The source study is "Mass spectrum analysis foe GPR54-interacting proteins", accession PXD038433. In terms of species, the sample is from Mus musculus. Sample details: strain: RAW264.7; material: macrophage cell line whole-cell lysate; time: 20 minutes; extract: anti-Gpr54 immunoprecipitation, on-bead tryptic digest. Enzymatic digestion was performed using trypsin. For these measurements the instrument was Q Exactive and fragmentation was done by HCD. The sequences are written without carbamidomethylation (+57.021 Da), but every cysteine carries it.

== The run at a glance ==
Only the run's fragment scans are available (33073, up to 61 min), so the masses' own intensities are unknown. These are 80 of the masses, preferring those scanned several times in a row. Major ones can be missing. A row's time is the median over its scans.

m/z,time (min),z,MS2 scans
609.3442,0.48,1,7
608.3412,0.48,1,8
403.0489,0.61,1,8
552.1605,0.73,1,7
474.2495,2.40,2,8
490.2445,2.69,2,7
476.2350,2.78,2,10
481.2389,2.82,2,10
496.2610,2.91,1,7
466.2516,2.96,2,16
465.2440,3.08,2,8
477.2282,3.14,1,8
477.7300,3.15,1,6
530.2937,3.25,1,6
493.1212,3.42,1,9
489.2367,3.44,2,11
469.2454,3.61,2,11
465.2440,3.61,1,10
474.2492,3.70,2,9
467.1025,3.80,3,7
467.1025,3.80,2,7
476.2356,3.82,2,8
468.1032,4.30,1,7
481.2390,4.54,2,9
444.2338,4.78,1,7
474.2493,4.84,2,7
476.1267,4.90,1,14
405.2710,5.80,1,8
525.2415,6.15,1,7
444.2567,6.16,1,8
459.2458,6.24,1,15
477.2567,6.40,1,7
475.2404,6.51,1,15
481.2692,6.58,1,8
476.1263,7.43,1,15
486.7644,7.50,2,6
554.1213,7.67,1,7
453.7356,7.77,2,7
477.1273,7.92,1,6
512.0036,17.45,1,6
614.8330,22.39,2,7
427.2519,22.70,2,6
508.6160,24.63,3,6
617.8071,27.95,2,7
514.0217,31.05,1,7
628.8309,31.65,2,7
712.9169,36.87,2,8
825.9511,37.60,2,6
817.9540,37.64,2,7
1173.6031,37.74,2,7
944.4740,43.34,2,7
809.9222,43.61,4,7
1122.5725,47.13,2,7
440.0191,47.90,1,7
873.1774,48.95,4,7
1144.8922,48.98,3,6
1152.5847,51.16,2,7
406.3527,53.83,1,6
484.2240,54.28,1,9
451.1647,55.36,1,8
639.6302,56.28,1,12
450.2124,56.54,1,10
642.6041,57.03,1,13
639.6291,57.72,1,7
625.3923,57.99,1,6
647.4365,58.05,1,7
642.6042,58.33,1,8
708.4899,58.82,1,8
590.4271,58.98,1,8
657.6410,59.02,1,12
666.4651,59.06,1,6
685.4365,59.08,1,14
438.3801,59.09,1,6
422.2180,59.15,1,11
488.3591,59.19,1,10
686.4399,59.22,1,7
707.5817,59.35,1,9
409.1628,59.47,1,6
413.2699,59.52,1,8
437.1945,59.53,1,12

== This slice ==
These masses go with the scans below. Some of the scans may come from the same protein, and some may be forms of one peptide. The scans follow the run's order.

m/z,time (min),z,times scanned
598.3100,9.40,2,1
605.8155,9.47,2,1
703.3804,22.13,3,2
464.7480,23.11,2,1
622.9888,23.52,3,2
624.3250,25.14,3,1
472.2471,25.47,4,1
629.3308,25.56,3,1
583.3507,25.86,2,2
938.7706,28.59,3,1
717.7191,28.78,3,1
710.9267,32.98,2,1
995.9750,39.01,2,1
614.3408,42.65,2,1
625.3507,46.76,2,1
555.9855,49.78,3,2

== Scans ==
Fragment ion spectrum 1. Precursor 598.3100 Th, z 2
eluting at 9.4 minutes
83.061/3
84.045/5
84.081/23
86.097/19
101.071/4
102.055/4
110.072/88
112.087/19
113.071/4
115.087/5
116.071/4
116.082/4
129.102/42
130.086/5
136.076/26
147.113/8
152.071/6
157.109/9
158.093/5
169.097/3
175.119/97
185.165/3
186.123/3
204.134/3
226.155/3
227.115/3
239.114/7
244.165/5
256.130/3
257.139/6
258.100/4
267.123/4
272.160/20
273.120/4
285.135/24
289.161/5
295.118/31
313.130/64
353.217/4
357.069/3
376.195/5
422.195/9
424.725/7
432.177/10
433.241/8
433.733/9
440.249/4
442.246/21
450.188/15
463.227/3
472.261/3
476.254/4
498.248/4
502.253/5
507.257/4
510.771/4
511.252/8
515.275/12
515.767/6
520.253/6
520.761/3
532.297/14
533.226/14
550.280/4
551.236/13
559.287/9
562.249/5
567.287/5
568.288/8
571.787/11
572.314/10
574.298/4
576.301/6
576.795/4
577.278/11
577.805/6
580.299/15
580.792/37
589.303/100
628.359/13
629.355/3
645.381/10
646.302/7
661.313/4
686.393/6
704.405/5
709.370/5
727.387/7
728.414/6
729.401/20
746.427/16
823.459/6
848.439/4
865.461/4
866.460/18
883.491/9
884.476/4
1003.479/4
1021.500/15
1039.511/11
Best hit: [Formyl]-FHHTIGGSRR
Chance of being right: 85%
From: Large ribosomal subunit protein eL15 (Rpl15, Q9CZM2)
Fragment matches: 175.119 is y1; 532.297 is y5; 645.381 is y6; 746.427 is y7; 883.491 is y8; 442.246 is y8²⁺; 510.771 is y9²⁺; 313.130 is b2; 450.188 is b3; 551.236 is b4; 1021.500 is b9; 511.252 is b9²⁺; 157.109 is y1-H2O; 158.093 is y1-NH3; 515.275 is y5-NH3; 628.359 is y6-NH3; 728.414 is y7-H2O; 729.401 is y7-NH3; 866.460 is y8-NH3; 433.241 is y8-H2O²⁺; 433.733 is y8-NH3²⁺; 295.118 is b2-H2O; 432.177 is b3-H2O; 533.226 is b4-H2O; 1003.479 is b9-H2O; 285.135 is a2; 422.195 is a3; 589.303 is precursor-H2O²⁺; 239.114 is int HT; 272.160 is int TIG; 86.097 is imm(L/I); 110.072 is imm(H); 112.087 is imm(R-NH3)

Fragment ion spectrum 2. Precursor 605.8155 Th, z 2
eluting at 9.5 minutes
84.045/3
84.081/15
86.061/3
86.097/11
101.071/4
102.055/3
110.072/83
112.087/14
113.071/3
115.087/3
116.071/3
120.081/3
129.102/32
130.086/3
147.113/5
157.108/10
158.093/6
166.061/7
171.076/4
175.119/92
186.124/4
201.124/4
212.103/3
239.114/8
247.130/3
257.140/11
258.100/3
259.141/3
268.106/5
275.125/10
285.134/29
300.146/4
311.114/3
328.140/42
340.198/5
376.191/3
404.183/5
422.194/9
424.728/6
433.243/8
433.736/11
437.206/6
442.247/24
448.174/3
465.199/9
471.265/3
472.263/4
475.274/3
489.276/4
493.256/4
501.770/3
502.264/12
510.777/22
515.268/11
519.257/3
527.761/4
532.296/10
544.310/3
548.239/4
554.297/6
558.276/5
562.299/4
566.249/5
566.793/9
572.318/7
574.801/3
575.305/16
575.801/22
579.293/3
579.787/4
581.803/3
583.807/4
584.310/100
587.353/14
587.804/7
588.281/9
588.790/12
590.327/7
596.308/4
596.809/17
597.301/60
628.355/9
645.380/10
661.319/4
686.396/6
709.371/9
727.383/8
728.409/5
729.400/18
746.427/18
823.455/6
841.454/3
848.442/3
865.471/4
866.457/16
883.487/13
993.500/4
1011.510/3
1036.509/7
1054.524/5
Compared with scan 1, the neutral mass is about 15.01 Da heavier. Shared peaks include that scan's y1, y5, y6, y7, y8, y8²⁺ and y9²⁺. Shifted by that mass: scan 1's b2 to 328.140, b3 to 465.199, b4 to 566.249, b9 to 1036.509.
Best hit: [Carbamyl]-FHHTIGGSRR
Chance of being right: 85%
From: Large ribosomal subunit protein eL15 (Rpl15, Q9CZM2)
Fragment matches: 175.119 is y1; 475.274 is y4; 532.296 is y5; 645.380 is y6; 746.427 is y7; 883.487 is y8; 442.247 is y8²⁺; 510.777 is y9²⁺; 328.140 is b2; 465.199 is b3; 566.249 is b4; 1036.509 is b9; 157.108 is y1-H2O; 158.093 is y1-NH3; 515.268 is y5-NH3; 628.355 is y6-NH3; 729.400 is y7-NH3; 865.471 is y8-H2O; 866.457 is y8-NH3; 433.243 is y8-H2O²⁺; 433.736 is y8-NH3²⁺; 501.770 is y9-H2O²⁺; 502.264 is y9-NH3²⁺; 548.239 is b4-H2O; 661.319 is b5-H2O; 300.146 is a2; 437.206 is a3; 596.809 is precursor-H2O²⁺; 597.301 is precursor-NH3²⁺; 239.114 is int HT; 247.130 is int HH-CO; 275.125 is int HH; 86.097 is imm(L/I); 110.072 is imm(H); 112.087 is imm(R-NH3); 120.081 is imm(F)

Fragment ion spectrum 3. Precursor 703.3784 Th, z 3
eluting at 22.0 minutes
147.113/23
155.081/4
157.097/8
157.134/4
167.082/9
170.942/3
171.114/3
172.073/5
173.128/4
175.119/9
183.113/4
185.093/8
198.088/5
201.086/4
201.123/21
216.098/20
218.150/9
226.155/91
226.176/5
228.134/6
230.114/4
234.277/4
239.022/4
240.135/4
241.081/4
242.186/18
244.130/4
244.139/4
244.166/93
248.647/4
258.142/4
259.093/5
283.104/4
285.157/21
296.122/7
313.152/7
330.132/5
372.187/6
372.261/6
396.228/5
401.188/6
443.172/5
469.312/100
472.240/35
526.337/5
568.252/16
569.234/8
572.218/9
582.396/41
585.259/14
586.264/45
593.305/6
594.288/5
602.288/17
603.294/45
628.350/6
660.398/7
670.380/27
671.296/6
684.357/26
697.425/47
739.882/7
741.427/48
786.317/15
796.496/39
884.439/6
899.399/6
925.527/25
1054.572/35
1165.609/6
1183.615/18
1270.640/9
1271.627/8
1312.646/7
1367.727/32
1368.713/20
Best hit: LKNGLSQPSEEEVDIPKPK
Chance of being right: 99%
From: Nucleolar RNA helicase 2 (Ddx21, Q9JIK5)
Fragment matches: 147.113 is y1; 244.166 is y2; 372.261 is y3; 469.312 is y4; 582.396 is y5; 697.425 is y6; 796.496 is y7; 1270.640 is y11; 1367.727 is y12; 684.357 is y12²⁺; 242.186 is b2; 526.337 is b5; 741.427 is b7; 925.527 is b9; 1054.572 is b10; 1183.615 is b11; 1312.646 is b12; 226.155 is y2-H2O; 1165.609 is y10-H2O; 739.882 is y13-NH3²⁺; 396.228 is b4-NH3; 157.097 is int PS-CO; 167.082 is int PS-H2O; 171.114 is int GL; 172.073 is int NG; 173.128 is int LS-CO; 183.113 is int LS-H2O; 185.093 is int PS; 198.088 is int SQ-H2O; 201.123 is int LS; 216.098 is int SQ; 241.081 is int EE-H2O; 259.093 is int EE; 285.157 is int NGL; 313.152 is int SQP; 372.187 is int NGLS; 572.218 is int PSEEE

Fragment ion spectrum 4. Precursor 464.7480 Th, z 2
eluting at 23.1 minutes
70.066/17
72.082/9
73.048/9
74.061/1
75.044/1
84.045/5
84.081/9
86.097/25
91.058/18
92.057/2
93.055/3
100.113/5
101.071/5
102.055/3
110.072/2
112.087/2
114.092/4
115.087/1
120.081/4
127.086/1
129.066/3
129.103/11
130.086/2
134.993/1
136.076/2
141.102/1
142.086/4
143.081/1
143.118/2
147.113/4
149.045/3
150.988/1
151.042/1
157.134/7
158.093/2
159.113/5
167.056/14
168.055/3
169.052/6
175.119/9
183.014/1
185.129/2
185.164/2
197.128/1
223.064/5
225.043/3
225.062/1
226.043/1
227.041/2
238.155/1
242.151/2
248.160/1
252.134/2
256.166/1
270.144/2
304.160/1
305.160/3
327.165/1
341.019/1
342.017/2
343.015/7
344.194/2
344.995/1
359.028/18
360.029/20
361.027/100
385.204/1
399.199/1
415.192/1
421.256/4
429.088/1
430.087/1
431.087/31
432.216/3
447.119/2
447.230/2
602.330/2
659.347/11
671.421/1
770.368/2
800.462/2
Best hit: [Formyl]-LQGGLQER
Chance of being right: 75%
From: Nucleolar RNA helicase 2 (Ddx21, Q9JIK5), if the peptide is right
Fragment matches: 175.119 is y1; 304.160 is y2; 432.216 is y3; 602.330 is y5; 659.347 is y6; 142.086 is b1; 270.144 is b2; 327.165 is b3; 158.093 is y1-NH3; 415.192 is y3-NH3; 385.204 is y7-H2O²⁺; 252.134 is b2-H2O; 114.092 is a1; 242.151 is a2; 84.045 is imm(E-H2O); 86.097 is imm(L/I); 101.071 is imm(Q); 102.055 is imm(E); 112.087 is imm(R-NH3)

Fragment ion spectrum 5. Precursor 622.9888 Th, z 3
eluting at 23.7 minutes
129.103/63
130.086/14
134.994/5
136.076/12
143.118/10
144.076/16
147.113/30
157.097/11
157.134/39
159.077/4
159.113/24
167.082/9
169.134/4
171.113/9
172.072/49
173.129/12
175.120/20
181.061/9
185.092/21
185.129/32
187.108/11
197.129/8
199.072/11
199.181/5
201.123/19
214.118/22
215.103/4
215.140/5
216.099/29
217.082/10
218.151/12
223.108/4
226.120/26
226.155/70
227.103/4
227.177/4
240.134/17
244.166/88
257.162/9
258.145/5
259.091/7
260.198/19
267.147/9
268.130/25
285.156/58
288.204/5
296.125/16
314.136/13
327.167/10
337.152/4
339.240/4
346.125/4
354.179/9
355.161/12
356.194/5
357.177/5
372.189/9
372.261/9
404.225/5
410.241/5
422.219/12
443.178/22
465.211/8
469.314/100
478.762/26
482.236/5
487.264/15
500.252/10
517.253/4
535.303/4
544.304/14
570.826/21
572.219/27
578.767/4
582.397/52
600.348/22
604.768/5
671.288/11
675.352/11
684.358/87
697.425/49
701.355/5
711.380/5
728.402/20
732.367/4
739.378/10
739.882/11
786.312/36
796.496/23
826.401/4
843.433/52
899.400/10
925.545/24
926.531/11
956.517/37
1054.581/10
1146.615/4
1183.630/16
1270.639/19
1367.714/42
Against scan 3, the neutral mass is about 241.17 Da lighter. Recurring here: that scan's y2, y3, y4, y5, y6, y7, y12 and y12²⁺. Shifted by that mass: scan 3's b7 to 500.252 (b5 here).
Best hit: NGLSQPSEEEVDIPKPK
Chance of being right: 99%
From: Nucleolar RNA helicase 2 (Ddx21, Q9JIK5)
Fragment matches: 147.113 is y1; 244.166 is y2; 372.261 is y3; 469.314 is y4; 582.397 is y5; 697.425 is y6; 796.496 is y7; 925.545 is y8; 1054.581 is y9; 1183.630 is y10; 1367.714 is y12; 684.358 is y12²⁺; 172.072 is b2; 285.156 is b3; 372.189 is b4; 500.252 is b5; 129.103 is y1-H2O; 130.086 is y1-NH3; 226.155 is y2-H2O; 675.352 is y12-H2O²⁺; 739.378 is y13-H2O²⁺; 267.147 is b3-H2O; 268.130 is b3-NH3; 354.179 is b4-H2O; 355.161 is b4-NH3; 482.236 is b5-H2O; 144.076 is a2; 257.162 is a3; 143.118 is int GL-CO; 157.097 is int PS-CO; 167.082 is int PS-H2O; 171.113 is int GL; 173.129 is int LS-CO; 185.092 is int PS; 187.108 is int VD-CO; 199.072 is int SE-H2O; 201.123 is int LS; 215.103 is int VD; 216.099 is int SQ; 217.082 is int SE; 226.120 is int QP; 240.134 is int GLS-H2O; 258.145 is int GLS; 259.091 is int EE; 296.125 is int PSE-H2O; 314.136 is int PSE; 339.240 is int IPK; 346.125 is int SEE; 443.178 is int PSEE; 572.219 is int PSEEE; 671.288 is int PSEEEV; 739.882 is y13-H2O²⁺ isotope

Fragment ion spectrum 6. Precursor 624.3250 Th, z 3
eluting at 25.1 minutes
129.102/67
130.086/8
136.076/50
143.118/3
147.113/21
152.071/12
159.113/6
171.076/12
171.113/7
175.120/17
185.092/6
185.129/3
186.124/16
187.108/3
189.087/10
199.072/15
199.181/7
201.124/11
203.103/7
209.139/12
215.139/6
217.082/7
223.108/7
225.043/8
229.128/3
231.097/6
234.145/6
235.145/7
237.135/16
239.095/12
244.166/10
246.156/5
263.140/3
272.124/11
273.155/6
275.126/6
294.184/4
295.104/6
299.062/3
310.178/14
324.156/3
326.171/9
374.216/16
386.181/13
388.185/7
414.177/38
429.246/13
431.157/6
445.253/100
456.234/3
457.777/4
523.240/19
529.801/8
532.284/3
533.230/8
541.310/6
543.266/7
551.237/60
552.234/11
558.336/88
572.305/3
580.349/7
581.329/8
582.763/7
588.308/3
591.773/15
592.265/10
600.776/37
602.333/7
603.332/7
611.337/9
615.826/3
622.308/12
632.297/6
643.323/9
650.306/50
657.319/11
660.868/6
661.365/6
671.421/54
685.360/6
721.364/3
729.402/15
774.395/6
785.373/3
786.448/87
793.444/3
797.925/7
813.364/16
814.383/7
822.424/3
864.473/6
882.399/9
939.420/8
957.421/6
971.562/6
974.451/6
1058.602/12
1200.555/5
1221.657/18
Best hit: [Formyl]-TFHHVYSGKDLIAQAR
Chance of being right: 90%
From: Nucleolar RNA helicase 2 (Ddx21, Q9JIK5)
Fragment matches: 175.120 is y1; 246.156 is y2; 374.216 is y3; 445.253 is y4; 558.336 is y5; 671.421 is y6; 786.448 is y7; 457.777 is y8²⁺; 971.562 is y9; 1058.602 is y10; 529.801 is y10²⁺; 1221.657 is y11; 611.337 is y11²⁺; 660.868 is y12²⁺; 729.402 is y13²⁺; 797.925 is y14²⁺; 532.284 is y14³⁺; 414.177 is b3; 551.237 is b4; 650.306 is b5; 813.364 is b6; 957.421 is b8; 543.266 is b9²⁺; 1200.555 is b10; 600.776 is b10²⁺; 657.319 is b11²⁺; 229.128 is y2-NH3; 541.310 is y5-NH3; 602.333 is y11-H2O²⁺; 533.230 is b4-H2O; 632.297 is b5-H2O; 882.399 is b7-H2O; 939.420 is b8-H2O; 591.773 is b10-H2O²⁺; 592.265 is b10-NH3²⁺; 386.181 is a3; 523.240 is a4; 622.308 is a5; 785.373 is a6; 185.129 is int IA; 186.124 is int GK; 209.139 is int HV-CO; 235.145 is int VY-CO; 237.135 is int HV; 263.140 is int VY; 273.155 is int SGK; 275.126 is int HH; 388.185 is int SGKD; 136.076 is imm(Y); 661.365 is y12²⁺ isotope

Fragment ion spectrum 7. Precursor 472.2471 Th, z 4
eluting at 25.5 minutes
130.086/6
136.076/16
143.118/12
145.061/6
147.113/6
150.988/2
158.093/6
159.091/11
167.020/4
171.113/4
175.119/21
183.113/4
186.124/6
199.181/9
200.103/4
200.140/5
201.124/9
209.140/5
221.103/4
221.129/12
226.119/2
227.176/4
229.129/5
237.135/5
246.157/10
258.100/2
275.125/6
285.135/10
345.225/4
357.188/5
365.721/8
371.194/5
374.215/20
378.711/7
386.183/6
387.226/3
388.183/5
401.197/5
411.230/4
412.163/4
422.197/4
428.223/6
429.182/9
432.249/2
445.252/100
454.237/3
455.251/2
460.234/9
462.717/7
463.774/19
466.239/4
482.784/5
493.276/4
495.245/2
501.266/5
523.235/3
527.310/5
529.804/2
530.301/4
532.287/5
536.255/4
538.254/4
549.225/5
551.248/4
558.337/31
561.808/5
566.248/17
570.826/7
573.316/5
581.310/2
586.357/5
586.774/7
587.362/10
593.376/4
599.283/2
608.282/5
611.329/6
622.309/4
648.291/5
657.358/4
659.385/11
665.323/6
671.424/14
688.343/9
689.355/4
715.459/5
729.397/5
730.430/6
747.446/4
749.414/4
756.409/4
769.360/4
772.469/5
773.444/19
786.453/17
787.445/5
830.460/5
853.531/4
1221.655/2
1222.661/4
Relative to scan 6, the neutral mass is about 15.01 Da heavier. Recurring here: that scan's y5, y6, y7, y10²⁺, y11, y11²⁺, y13²⁺ and y14³⁺. Shifted by that mass, divided by the ion's charge: scan 6's b4 to 566.248, b5 to 665.323, b10²⁺ to 608.282.
Best hit: [Carbamyl]-TFHHVYSGKDLIAQAR
Chance of being right: 90%
From: Nucleolar RNA helicase 2 (Ddx21, Q9JIK5)
Fragment matches: 175.119 is y1; 246.157 is y2; 374.215 is y3; 445.252 is y4; 558.337 is y5; 671.424 is y6; 786.453 is y7; 529.804 is y10²⁺; 1221.655 is y11; 611.329 is y11²⁺; 729.397 is y13²⁺; 532.287 is y14³⁺; 581.310 is y15³⁺; 145.061 is b1; 566.248 is b4; 665.323 is b5; 608.282 is b10²⁺; 158.093 is y1-NH3; 229.129 is y2-NH3; 357.188 is y3-NH3; 428.223 is y4-NH3; 401.197 is a3; 538.254 is a4; 186.124 is int GK; 199.181 is int LI-CO; 200.103 is int AQ; 209.140 is int HV-CO; 227.176 is int LI; 237.135 is int HV; 275.125 is int HH; 285.135 is int FH; 388.183 is int SGKD; 422.197 is int FHH; 136.076 is imm(Y)

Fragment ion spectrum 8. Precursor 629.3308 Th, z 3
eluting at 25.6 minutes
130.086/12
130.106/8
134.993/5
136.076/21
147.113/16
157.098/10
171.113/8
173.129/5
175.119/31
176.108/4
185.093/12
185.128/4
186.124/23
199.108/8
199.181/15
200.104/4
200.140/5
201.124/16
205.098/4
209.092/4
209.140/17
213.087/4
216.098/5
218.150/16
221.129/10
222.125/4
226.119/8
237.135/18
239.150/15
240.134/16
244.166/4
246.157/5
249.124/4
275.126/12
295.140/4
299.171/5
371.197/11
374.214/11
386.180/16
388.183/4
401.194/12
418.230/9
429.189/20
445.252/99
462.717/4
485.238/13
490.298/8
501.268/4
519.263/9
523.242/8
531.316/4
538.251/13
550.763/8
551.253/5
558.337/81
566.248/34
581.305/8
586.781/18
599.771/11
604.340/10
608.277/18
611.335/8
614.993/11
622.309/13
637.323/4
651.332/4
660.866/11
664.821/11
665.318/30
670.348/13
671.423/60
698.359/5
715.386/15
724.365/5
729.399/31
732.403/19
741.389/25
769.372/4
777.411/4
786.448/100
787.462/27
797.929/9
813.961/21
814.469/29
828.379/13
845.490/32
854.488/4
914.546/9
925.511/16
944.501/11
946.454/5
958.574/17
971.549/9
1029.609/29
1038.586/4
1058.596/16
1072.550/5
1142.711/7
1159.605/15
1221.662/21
Same neutral mass as scan 7, in a different charge state and at about the same time. Shared peaks include scan 7's y3, y4, y5, y6, y7, y11, y11²⁺ and y13²⁺.
Best hit: [Carbamyl]-TFHHVYSGKDLIAQAR
Chance of being right: 85%
From: Nucleolar RNA helicase 2 (Ddx21, Q9JIK5)
Fragment matches: 175.119 is y1; 246.157 is y2; 374.214 is y3; 445.252 is y4; 558.337 is y5; 671.423 is y6; 786.448 is y7; 914.546 is y8; 1058.596 is y10; 1221.662 is y11; 611.335 is y11²⁺; 660.866 is y12²⁺; 729.399 is y13²⁺; 797.929 is y14²⁺; 429.189 is b3; 566.248 is b4; 665.318 is b5; 828.379 is b6; 550.763 is b9²⁺; 608.277 is b10²⁺; 664.821 is b11²⁺; 599.771 is b10-NH3²⁺; 401.194 is a3; 538.251 is a4; 637.323 is a5; 185.128 is int IA; 186.124 is int GK; 200.104 is int AQ; 209.140 is int HV-CO; 237.135 is int HV; 275.126 is int HH; 388.183 is int SGKD; 136.076 is imm(Y)

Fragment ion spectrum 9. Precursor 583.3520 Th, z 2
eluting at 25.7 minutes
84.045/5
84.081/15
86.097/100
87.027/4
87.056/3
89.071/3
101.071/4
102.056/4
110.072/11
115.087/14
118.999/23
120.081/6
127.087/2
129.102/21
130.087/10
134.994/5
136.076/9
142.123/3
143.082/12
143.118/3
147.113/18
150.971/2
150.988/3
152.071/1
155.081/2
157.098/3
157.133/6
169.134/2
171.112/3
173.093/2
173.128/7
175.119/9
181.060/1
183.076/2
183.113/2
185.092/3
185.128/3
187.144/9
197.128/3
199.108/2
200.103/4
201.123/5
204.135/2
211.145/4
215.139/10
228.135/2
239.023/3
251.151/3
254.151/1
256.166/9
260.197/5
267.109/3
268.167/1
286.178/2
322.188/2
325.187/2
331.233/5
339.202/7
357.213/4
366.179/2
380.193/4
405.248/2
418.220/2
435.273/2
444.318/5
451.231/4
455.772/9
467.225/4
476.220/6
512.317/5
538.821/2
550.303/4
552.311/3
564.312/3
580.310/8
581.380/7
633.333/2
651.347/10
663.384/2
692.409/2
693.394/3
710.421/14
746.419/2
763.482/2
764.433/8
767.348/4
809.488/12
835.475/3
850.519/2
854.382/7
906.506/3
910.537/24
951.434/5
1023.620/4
Best hit: AAITVEHLAIK
Chance of being right: 99%
From: Nucleolar RNA helicase 2 (Ddx21, Q9JIK5)
Fragment matches: 147.113 is y1; 260.197 is y2; 331.233 is y3; 444.318 is y4; 581.380 is y5; 710.421 is y6; 809.488 is y7; 405.248 is y7²⁺; 910.537 is y8; 455.772 is y8²⁺; 1023.620 is y9; 512.317 is y9²⁺; 143.082 is b2; 256.166 is b3; 357.213 is b4; 835.475 is b8; 906.506 is b9; 129.102 is y1-H2O; 130.087 is y1-NH3; 692.409 is y6-H2O; 693.394 is y6-NH3; 339.202 is b4-H2O; 115.087 is a2; 157.133 is int AI-CO; 173.128 is int TV-CO; 183.113 is int TV-H2O; 185.128 is int AI; 187.144 is int IT-CO; 197.128 is int IT-H2O; 201.123 is int TV; 215.139 is int IT; 251.151 is int HL; 267.109 is int EH; 268.167 is int AIT-H2O; 286.178 is int AIT; 322.188 is int HLA; 366.179 is int VEH; 380.193 is int EHL; 435.273 is int HLAI; 451.231 is int EHLA; 467.225 is int TVEH; 84.045 is imm(E-H2O); 84.081 is imm(K-NH3); 86.097 is imm(L/I); 102.056 is imm(E); 110.072 is imm(H)

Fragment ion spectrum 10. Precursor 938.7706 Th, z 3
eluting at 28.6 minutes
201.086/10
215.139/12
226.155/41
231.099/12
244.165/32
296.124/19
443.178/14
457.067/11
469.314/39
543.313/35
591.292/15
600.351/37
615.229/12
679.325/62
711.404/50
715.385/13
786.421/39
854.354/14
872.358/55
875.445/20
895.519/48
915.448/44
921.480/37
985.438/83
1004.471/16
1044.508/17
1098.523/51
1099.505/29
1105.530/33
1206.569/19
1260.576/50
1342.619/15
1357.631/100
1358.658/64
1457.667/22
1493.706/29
Best hit: [Gln->pyro-Glu]-QADSETKEIITEEPSEEEADMPKPK
Chance of being right: 99%
From: Nucleolar RNA helicase 2 (Ddx21, Q9JIK5)
Fragment matches: 244.165 is y2; 469.314 is y4; 600.351 is y5; 715.385 is y6; 786.421 is y7; 915.448 is y8; 1044.508 is y9; 1260.576 is y11; 1357.631 is y12; 679.325 is y12²⁺; 615.229 is b6; 872.358 is b8; 985.438 is b9; 1098.523 is b10; 1457.667 is b13; 226.155 is y2-H2O; 1206.569 is y21-H2O²⁺; 854.354 is b8-H2O; 591.292 is b11-H2O²⁺; 201.086 is int EA; 215.139 is int IT; 231.099 is int ET; 443.178 is int EEPS

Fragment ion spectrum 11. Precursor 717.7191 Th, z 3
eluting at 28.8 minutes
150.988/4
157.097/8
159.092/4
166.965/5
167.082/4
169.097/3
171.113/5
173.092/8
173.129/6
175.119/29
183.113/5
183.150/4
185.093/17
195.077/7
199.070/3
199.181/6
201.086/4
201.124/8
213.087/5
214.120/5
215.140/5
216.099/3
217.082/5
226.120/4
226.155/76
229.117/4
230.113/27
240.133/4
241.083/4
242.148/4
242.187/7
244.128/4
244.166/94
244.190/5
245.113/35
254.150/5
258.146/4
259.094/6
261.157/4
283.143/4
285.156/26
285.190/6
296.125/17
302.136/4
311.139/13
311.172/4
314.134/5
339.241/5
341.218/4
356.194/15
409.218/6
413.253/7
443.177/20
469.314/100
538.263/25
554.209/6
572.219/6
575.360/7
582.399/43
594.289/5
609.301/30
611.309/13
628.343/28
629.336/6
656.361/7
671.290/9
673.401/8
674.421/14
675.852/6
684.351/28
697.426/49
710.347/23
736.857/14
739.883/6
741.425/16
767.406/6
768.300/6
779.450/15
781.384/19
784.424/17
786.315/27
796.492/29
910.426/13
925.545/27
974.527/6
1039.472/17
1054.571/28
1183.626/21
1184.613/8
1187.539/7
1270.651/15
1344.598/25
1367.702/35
Against scan 3, the neutral mass is about 43.02 Da heavier. The peaks in common include scan 3's y2, y4, y5, y6, y7, y11, y12 and y12²⁺.
Best hit: [Carbamyl]-LKNGLSQPSEEEVDIPKPK
Chance of being right: 80%
From: Nucleolar RNA helicase 2 (Ddx21, Q9JIK5), if the peptide is right
Fragment matches: 244.166 is y2; 469.314 is y4; 582.399 is y5; 697.426 is y6; 796.492 is y7; 925.545 is y8; 1054.571 is y9; 1183.626 is y10; 1270.651 is y11; 1367.702 is y12; 684.351 is y12²⁺; 157.097 is b1; 285.190 is b2; 656.361 is b6; 784.424 is b7; 226.155 is y2-H2O; 675.852 is y12-NH3²⁺; 739.883 is y13-NH3²⁺; 767.406 is b7-NH3; 240.133 is int GLS-H2O; 258.146 is int GLS; 285.156 is int NGL; 296.125 is int PSE-H2O; 314.134 is int PSE; 339.241 is int IPK; 413.253 is int KNGL; 443.177 is int PSEE; 572.219 is int PSEEE; 671.290 is int PSEEEV

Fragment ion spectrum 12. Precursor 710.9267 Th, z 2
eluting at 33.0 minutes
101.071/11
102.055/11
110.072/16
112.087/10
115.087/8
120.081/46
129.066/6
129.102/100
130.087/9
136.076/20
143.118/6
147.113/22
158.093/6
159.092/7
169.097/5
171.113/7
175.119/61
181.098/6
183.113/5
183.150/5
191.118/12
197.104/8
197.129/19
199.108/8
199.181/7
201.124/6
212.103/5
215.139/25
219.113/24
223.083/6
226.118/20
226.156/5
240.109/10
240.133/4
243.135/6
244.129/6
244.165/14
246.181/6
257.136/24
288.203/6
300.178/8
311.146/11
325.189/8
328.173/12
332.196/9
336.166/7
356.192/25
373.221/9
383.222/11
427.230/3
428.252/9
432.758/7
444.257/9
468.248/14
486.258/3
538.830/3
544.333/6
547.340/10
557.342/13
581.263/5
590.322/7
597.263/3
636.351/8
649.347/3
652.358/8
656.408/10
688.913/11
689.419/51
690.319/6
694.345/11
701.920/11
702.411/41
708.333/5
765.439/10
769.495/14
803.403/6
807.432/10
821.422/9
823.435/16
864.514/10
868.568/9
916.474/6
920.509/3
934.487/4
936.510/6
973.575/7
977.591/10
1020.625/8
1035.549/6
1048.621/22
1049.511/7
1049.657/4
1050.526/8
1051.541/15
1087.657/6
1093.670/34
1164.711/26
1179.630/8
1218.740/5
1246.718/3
Best hit: [Carbamyl]-GRAPQVLVLAPTR
Chance of being right: 80%
From: Nucleolar RNA helicase 2 (Ddx21, Q9JIK5), if the peptide is right
Fragment matches: 175.119 is y1; 373.221 is y3; 444.257 is y4; 557.342 is y5; 656.408 is y6; 769.495 is y7; 868.568 is y8; 1093.670 is y10; 547.340 is y10²⁺; 1164.711 is y11; 257.136 is b2; 328.173 is b3; 652.358 is b6; 765.439 is b7; 383.222 is b7²⁺; 864.514 is b8; 432.758 is b8²⁺; 977.591 is b9; 1048.621 is b10; 1246.718 is b12; 158.093 is y1-NH3; 356.192 is y3-NH3; 427.230 is y4-NH3; 538.830 is y10-NH3²⁺; 240.109 is b2-NH3; 311.146 is b3-NH3; 300.178 is a3; 1218.740 is a12; 701.920 is precursor-H2O²⁺; 702.411 is precursor-NH3²⁺; 325.189 is int PQV; 101.071 is imm(Q); 112.087 is imm(R-NH3)

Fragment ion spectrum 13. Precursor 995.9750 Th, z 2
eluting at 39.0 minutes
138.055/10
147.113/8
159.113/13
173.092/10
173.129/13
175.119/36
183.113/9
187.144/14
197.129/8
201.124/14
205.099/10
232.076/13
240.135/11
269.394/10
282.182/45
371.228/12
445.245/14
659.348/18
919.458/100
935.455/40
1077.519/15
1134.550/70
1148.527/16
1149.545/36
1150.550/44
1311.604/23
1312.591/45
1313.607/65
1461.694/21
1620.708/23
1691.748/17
Best hit: LSVACFYGGTP[Oxidation]YGGQIER
Chance of being right: 30%
From: Nucleolar RNA helicase 2 (Ddx21, Q9JIK5), if the peptide is right
Fragment matches: 175.119 is y1; 659.348 is y6; 935.455 is y8; 1150.550 is y11; 1313.607 is y12; 1620.708 is y14; 1691.748 is y15; 201.124 is b2; 371.228 is b4; 183.113 is b2-H2O; 282.182 is b3-H2O; 173.129 is a2; 232.076 is int AC

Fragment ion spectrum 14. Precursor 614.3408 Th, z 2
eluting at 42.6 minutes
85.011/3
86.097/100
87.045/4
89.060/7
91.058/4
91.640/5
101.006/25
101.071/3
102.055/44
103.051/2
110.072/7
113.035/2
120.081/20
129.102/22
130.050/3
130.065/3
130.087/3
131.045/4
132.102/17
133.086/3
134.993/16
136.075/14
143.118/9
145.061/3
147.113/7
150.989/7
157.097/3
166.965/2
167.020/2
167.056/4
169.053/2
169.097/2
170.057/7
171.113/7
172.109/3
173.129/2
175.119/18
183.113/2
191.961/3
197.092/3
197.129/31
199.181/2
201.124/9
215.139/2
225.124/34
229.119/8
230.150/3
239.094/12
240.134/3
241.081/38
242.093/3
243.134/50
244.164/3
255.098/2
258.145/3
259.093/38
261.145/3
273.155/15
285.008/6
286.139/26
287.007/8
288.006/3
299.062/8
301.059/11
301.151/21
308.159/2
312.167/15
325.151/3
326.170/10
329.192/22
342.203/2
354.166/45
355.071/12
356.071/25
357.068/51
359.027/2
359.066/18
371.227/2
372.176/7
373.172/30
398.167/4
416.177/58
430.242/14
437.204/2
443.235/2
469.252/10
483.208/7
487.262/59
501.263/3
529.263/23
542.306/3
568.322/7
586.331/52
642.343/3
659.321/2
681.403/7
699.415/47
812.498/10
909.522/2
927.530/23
Best hit: [Carbamyl]-SGIDILVGTPGR
Chance of being right: 85%
From: Nucleolar RNA helicase 2 (Ddx21, Q9JIK5)
Fragment matches: 175.119 is y1; 329.192 is y3; 430.242 is y4; 487.262 is y5; 586.331 is y6; 699.415 is y7; 812.498 is y8; 927.530 is y9; 131.045 is b1; 301.151 is b3; 416.177 is b4; 529.263 is b5; 642.343 is b6; 312.167 is y3-NH3; 469.252 is y5-H2O; 568.322 is y6-H2O; 681.403 is y7-H2O; 909.522 is y9-H2O; 170.057 is b2-H2O; 398.167 is b4-H2O; 103.051 is a1; 273.155 is a3; 501.263 is a5; 240.134 is int VGT-H2O; 258.145 is int VGT; 286.139 is int GID; 342.203 is int IDI; 371.227 is int LVGT; 86.097 is imm(L/I)

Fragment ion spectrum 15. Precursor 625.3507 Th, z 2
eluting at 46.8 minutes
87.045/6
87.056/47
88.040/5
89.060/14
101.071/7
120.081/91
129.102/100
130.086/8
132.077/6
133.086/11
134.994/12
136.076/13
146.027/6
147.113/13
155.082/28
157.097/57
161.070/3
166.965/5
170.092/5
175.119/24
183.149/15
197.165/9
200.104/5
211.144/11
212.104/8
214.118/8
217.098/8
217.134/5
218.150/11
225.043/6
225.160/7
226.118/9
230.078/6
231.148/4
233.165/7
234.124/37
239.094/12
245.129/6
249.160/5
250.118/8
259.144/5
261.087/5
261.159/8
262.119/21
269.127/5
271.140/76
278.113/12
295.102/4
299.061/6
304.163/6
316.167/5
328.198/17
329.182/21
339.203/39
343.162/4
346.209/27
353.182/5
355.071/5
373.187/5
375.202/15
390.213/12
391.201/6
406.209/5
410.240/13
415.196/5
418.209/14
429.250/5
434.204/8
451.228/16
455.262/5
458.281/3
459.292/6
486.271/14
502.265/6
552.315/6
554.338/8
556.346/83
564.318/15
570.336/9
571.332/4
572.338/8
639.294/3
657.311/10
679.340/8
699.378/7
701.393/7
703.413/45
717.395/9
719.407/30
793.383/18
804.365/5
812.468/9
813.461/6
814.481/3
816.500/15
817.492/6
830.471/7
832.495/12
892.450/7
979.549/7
Best hit: GVNFLFP[Oxidation]IQAK
Chance of being right: 50%
From: Nucleolar RNA helicase 2 (Ddx21, Q9JIK5), if the peptide is right
Fragment matches: 147.113 is y1; 218.150 is y2; 346.209 is y3; 459.292 is y4; 572.338 is y5; 719.407 is y6; 832.495 is y7; 157.097 is b2; 271.140 is b3; 418.209 is b4; 130.086 is y1-NH3; 328.198 is y3-H2O; 329.182 is y3-NH3; 129.102 is a2; 390.213 is a4; 375.202 is int NFL; 502.265 is int FP[Oxidation]IQ; 87.056 is imm(N); 101.071 is imm(Q); 120.081 is imm(F)

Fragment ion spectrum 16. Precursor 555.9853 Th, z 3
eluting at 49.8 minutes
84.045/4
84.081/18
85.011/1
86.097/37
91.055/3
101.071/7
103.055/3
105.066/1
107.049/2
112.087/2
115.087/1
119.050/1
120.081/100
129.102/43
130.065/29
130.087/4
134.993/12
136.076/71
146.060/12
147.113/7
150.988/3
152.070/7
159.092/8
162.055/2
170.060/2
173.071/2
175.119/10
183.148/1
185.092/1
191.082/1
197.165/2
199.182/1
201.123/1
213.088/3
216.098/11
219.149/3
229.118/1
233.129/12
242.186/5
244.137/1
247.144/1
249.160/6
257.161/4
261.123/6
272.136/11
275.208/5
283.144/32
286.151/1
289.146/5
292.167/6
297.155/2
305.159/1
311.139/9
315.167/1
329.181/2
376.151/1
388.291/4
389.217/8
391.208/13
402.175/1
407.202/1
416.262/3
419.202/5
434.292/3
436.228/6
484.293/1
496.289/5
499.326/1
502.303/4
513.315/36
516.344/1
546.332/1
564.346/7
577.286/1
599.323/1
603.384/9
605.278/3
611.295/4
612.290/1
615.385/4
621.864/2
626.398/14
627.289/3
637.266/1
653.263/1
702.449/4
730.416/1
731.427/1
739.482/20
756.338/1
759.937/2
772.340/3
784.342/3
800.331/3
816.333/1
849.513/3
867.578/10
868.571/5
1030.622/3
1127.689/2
Best hit: FYIDPYKLLPLQR
Chance of being right: 99%
From: H/ACA ribonucleoprotein complex subunit 1 (Gar1, Q9CY66)
Fragment matches: 175.119 is y1; 416.262 is y3; 513.315 is y4; 257.161 is y4²⁺; 626.398 is y5; 739.482 is y6; 867.578 is y7; 434.292 is y7²⁺; 1127.689 is y9; 564.346 is y9²⁺; 621.864 is y10²⁺; 759.937 is y12²⁺; 311.139 is b2; 286.151 is y2-NH3; 496.289 is y4-NH3; 283.144 is a2; 185.092 is int DP-CO; 201.123 is int ID-CO; 213.088 is int DP; 229.118 is int ID; 233.129 is int PY-CO; 242.186 is int KL; 261.123 is int PY; 292.167 is int YK; 376.151 is int DPY; 389.217 is int PYK; 502.303 is int PYKL; 615.385 is int PYKLL; 84.045 is imm(Q-NH3); 84.081 is imm(K-NH3); 86.097 is imm(L/I); 101.071 is imm(Q); 112.087 is imm(R-NH3); 120.081 is imm(F); 136.076 is imm(Y)

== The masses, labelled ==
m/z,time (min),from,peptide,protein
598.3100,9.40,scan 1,[Formyl]-FHHTIGGSRR,Rpl15
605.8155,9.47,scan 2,[Carbamyl]-FHHTIGGSRR,Rpl15
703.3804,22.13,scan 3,LKNGLSQPSEEEVDIPKPK,Ddx21
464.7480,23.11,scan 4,[Formyl]-LQGGLQER (uncertain),"Ddx21, if the peptide is right"
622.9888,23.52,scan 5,NGLSQPSEEEVDIPKPK,Ddx21
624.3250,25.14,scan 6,[Formyl]-TFHHVYSGKDLIAQAR,Ddx21
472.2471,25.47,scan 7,[Carbamyl]-TFHHVYSGKDLIAQAR,Ddx21
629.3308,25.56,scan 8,[Carbamyl]-TFHHVYSGKDLIAQAR,Ddx21
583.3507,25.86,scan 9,AAITVEHLAIK,Ddx21
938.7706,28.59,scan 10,[Gln->pyro-Glu]-QADSETKEIITEEPSEEEADMPKPK,Ddx21
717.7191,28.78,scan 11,[Carbamyl]-LKNGLSQPSEEEVDIPKPK (uncertain),"Ddx21, if the peptide is right"
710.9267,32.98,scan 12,[Carbamyl]-GRAPQVLVLAPTR (uncertain),"Ddx21, if the peptide is right"
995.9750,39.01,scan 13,LSVACFYGGTP[Oxidation]YGGQIER (only a guess),"Ddx21, if the peptide is right"
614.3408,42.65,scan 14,[Carbamyl]-SGIDILVGTPGR,Ddx21
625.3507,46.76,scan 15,GVNFLFP[Oxidation]IQAK (only a guess),"Ddx21, if the peptide is right"
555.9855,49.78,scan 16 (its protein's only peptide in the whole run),FYIDPYKLLPLQR,Gar1 (rests on one peptide)

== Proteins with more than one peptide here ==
- Scans 3, 5, 6, 7, 8, 9, 10 and 14: 6 peptides of Nucleolar RNA helicase 2 (Ddx21, Q9JIK5). These scans cover residues 104-128, 184-202, 288-303, 379-390 and 479-489 of its 851 residues. Scans 4, 11, 12, 13 and 15 may belong here too.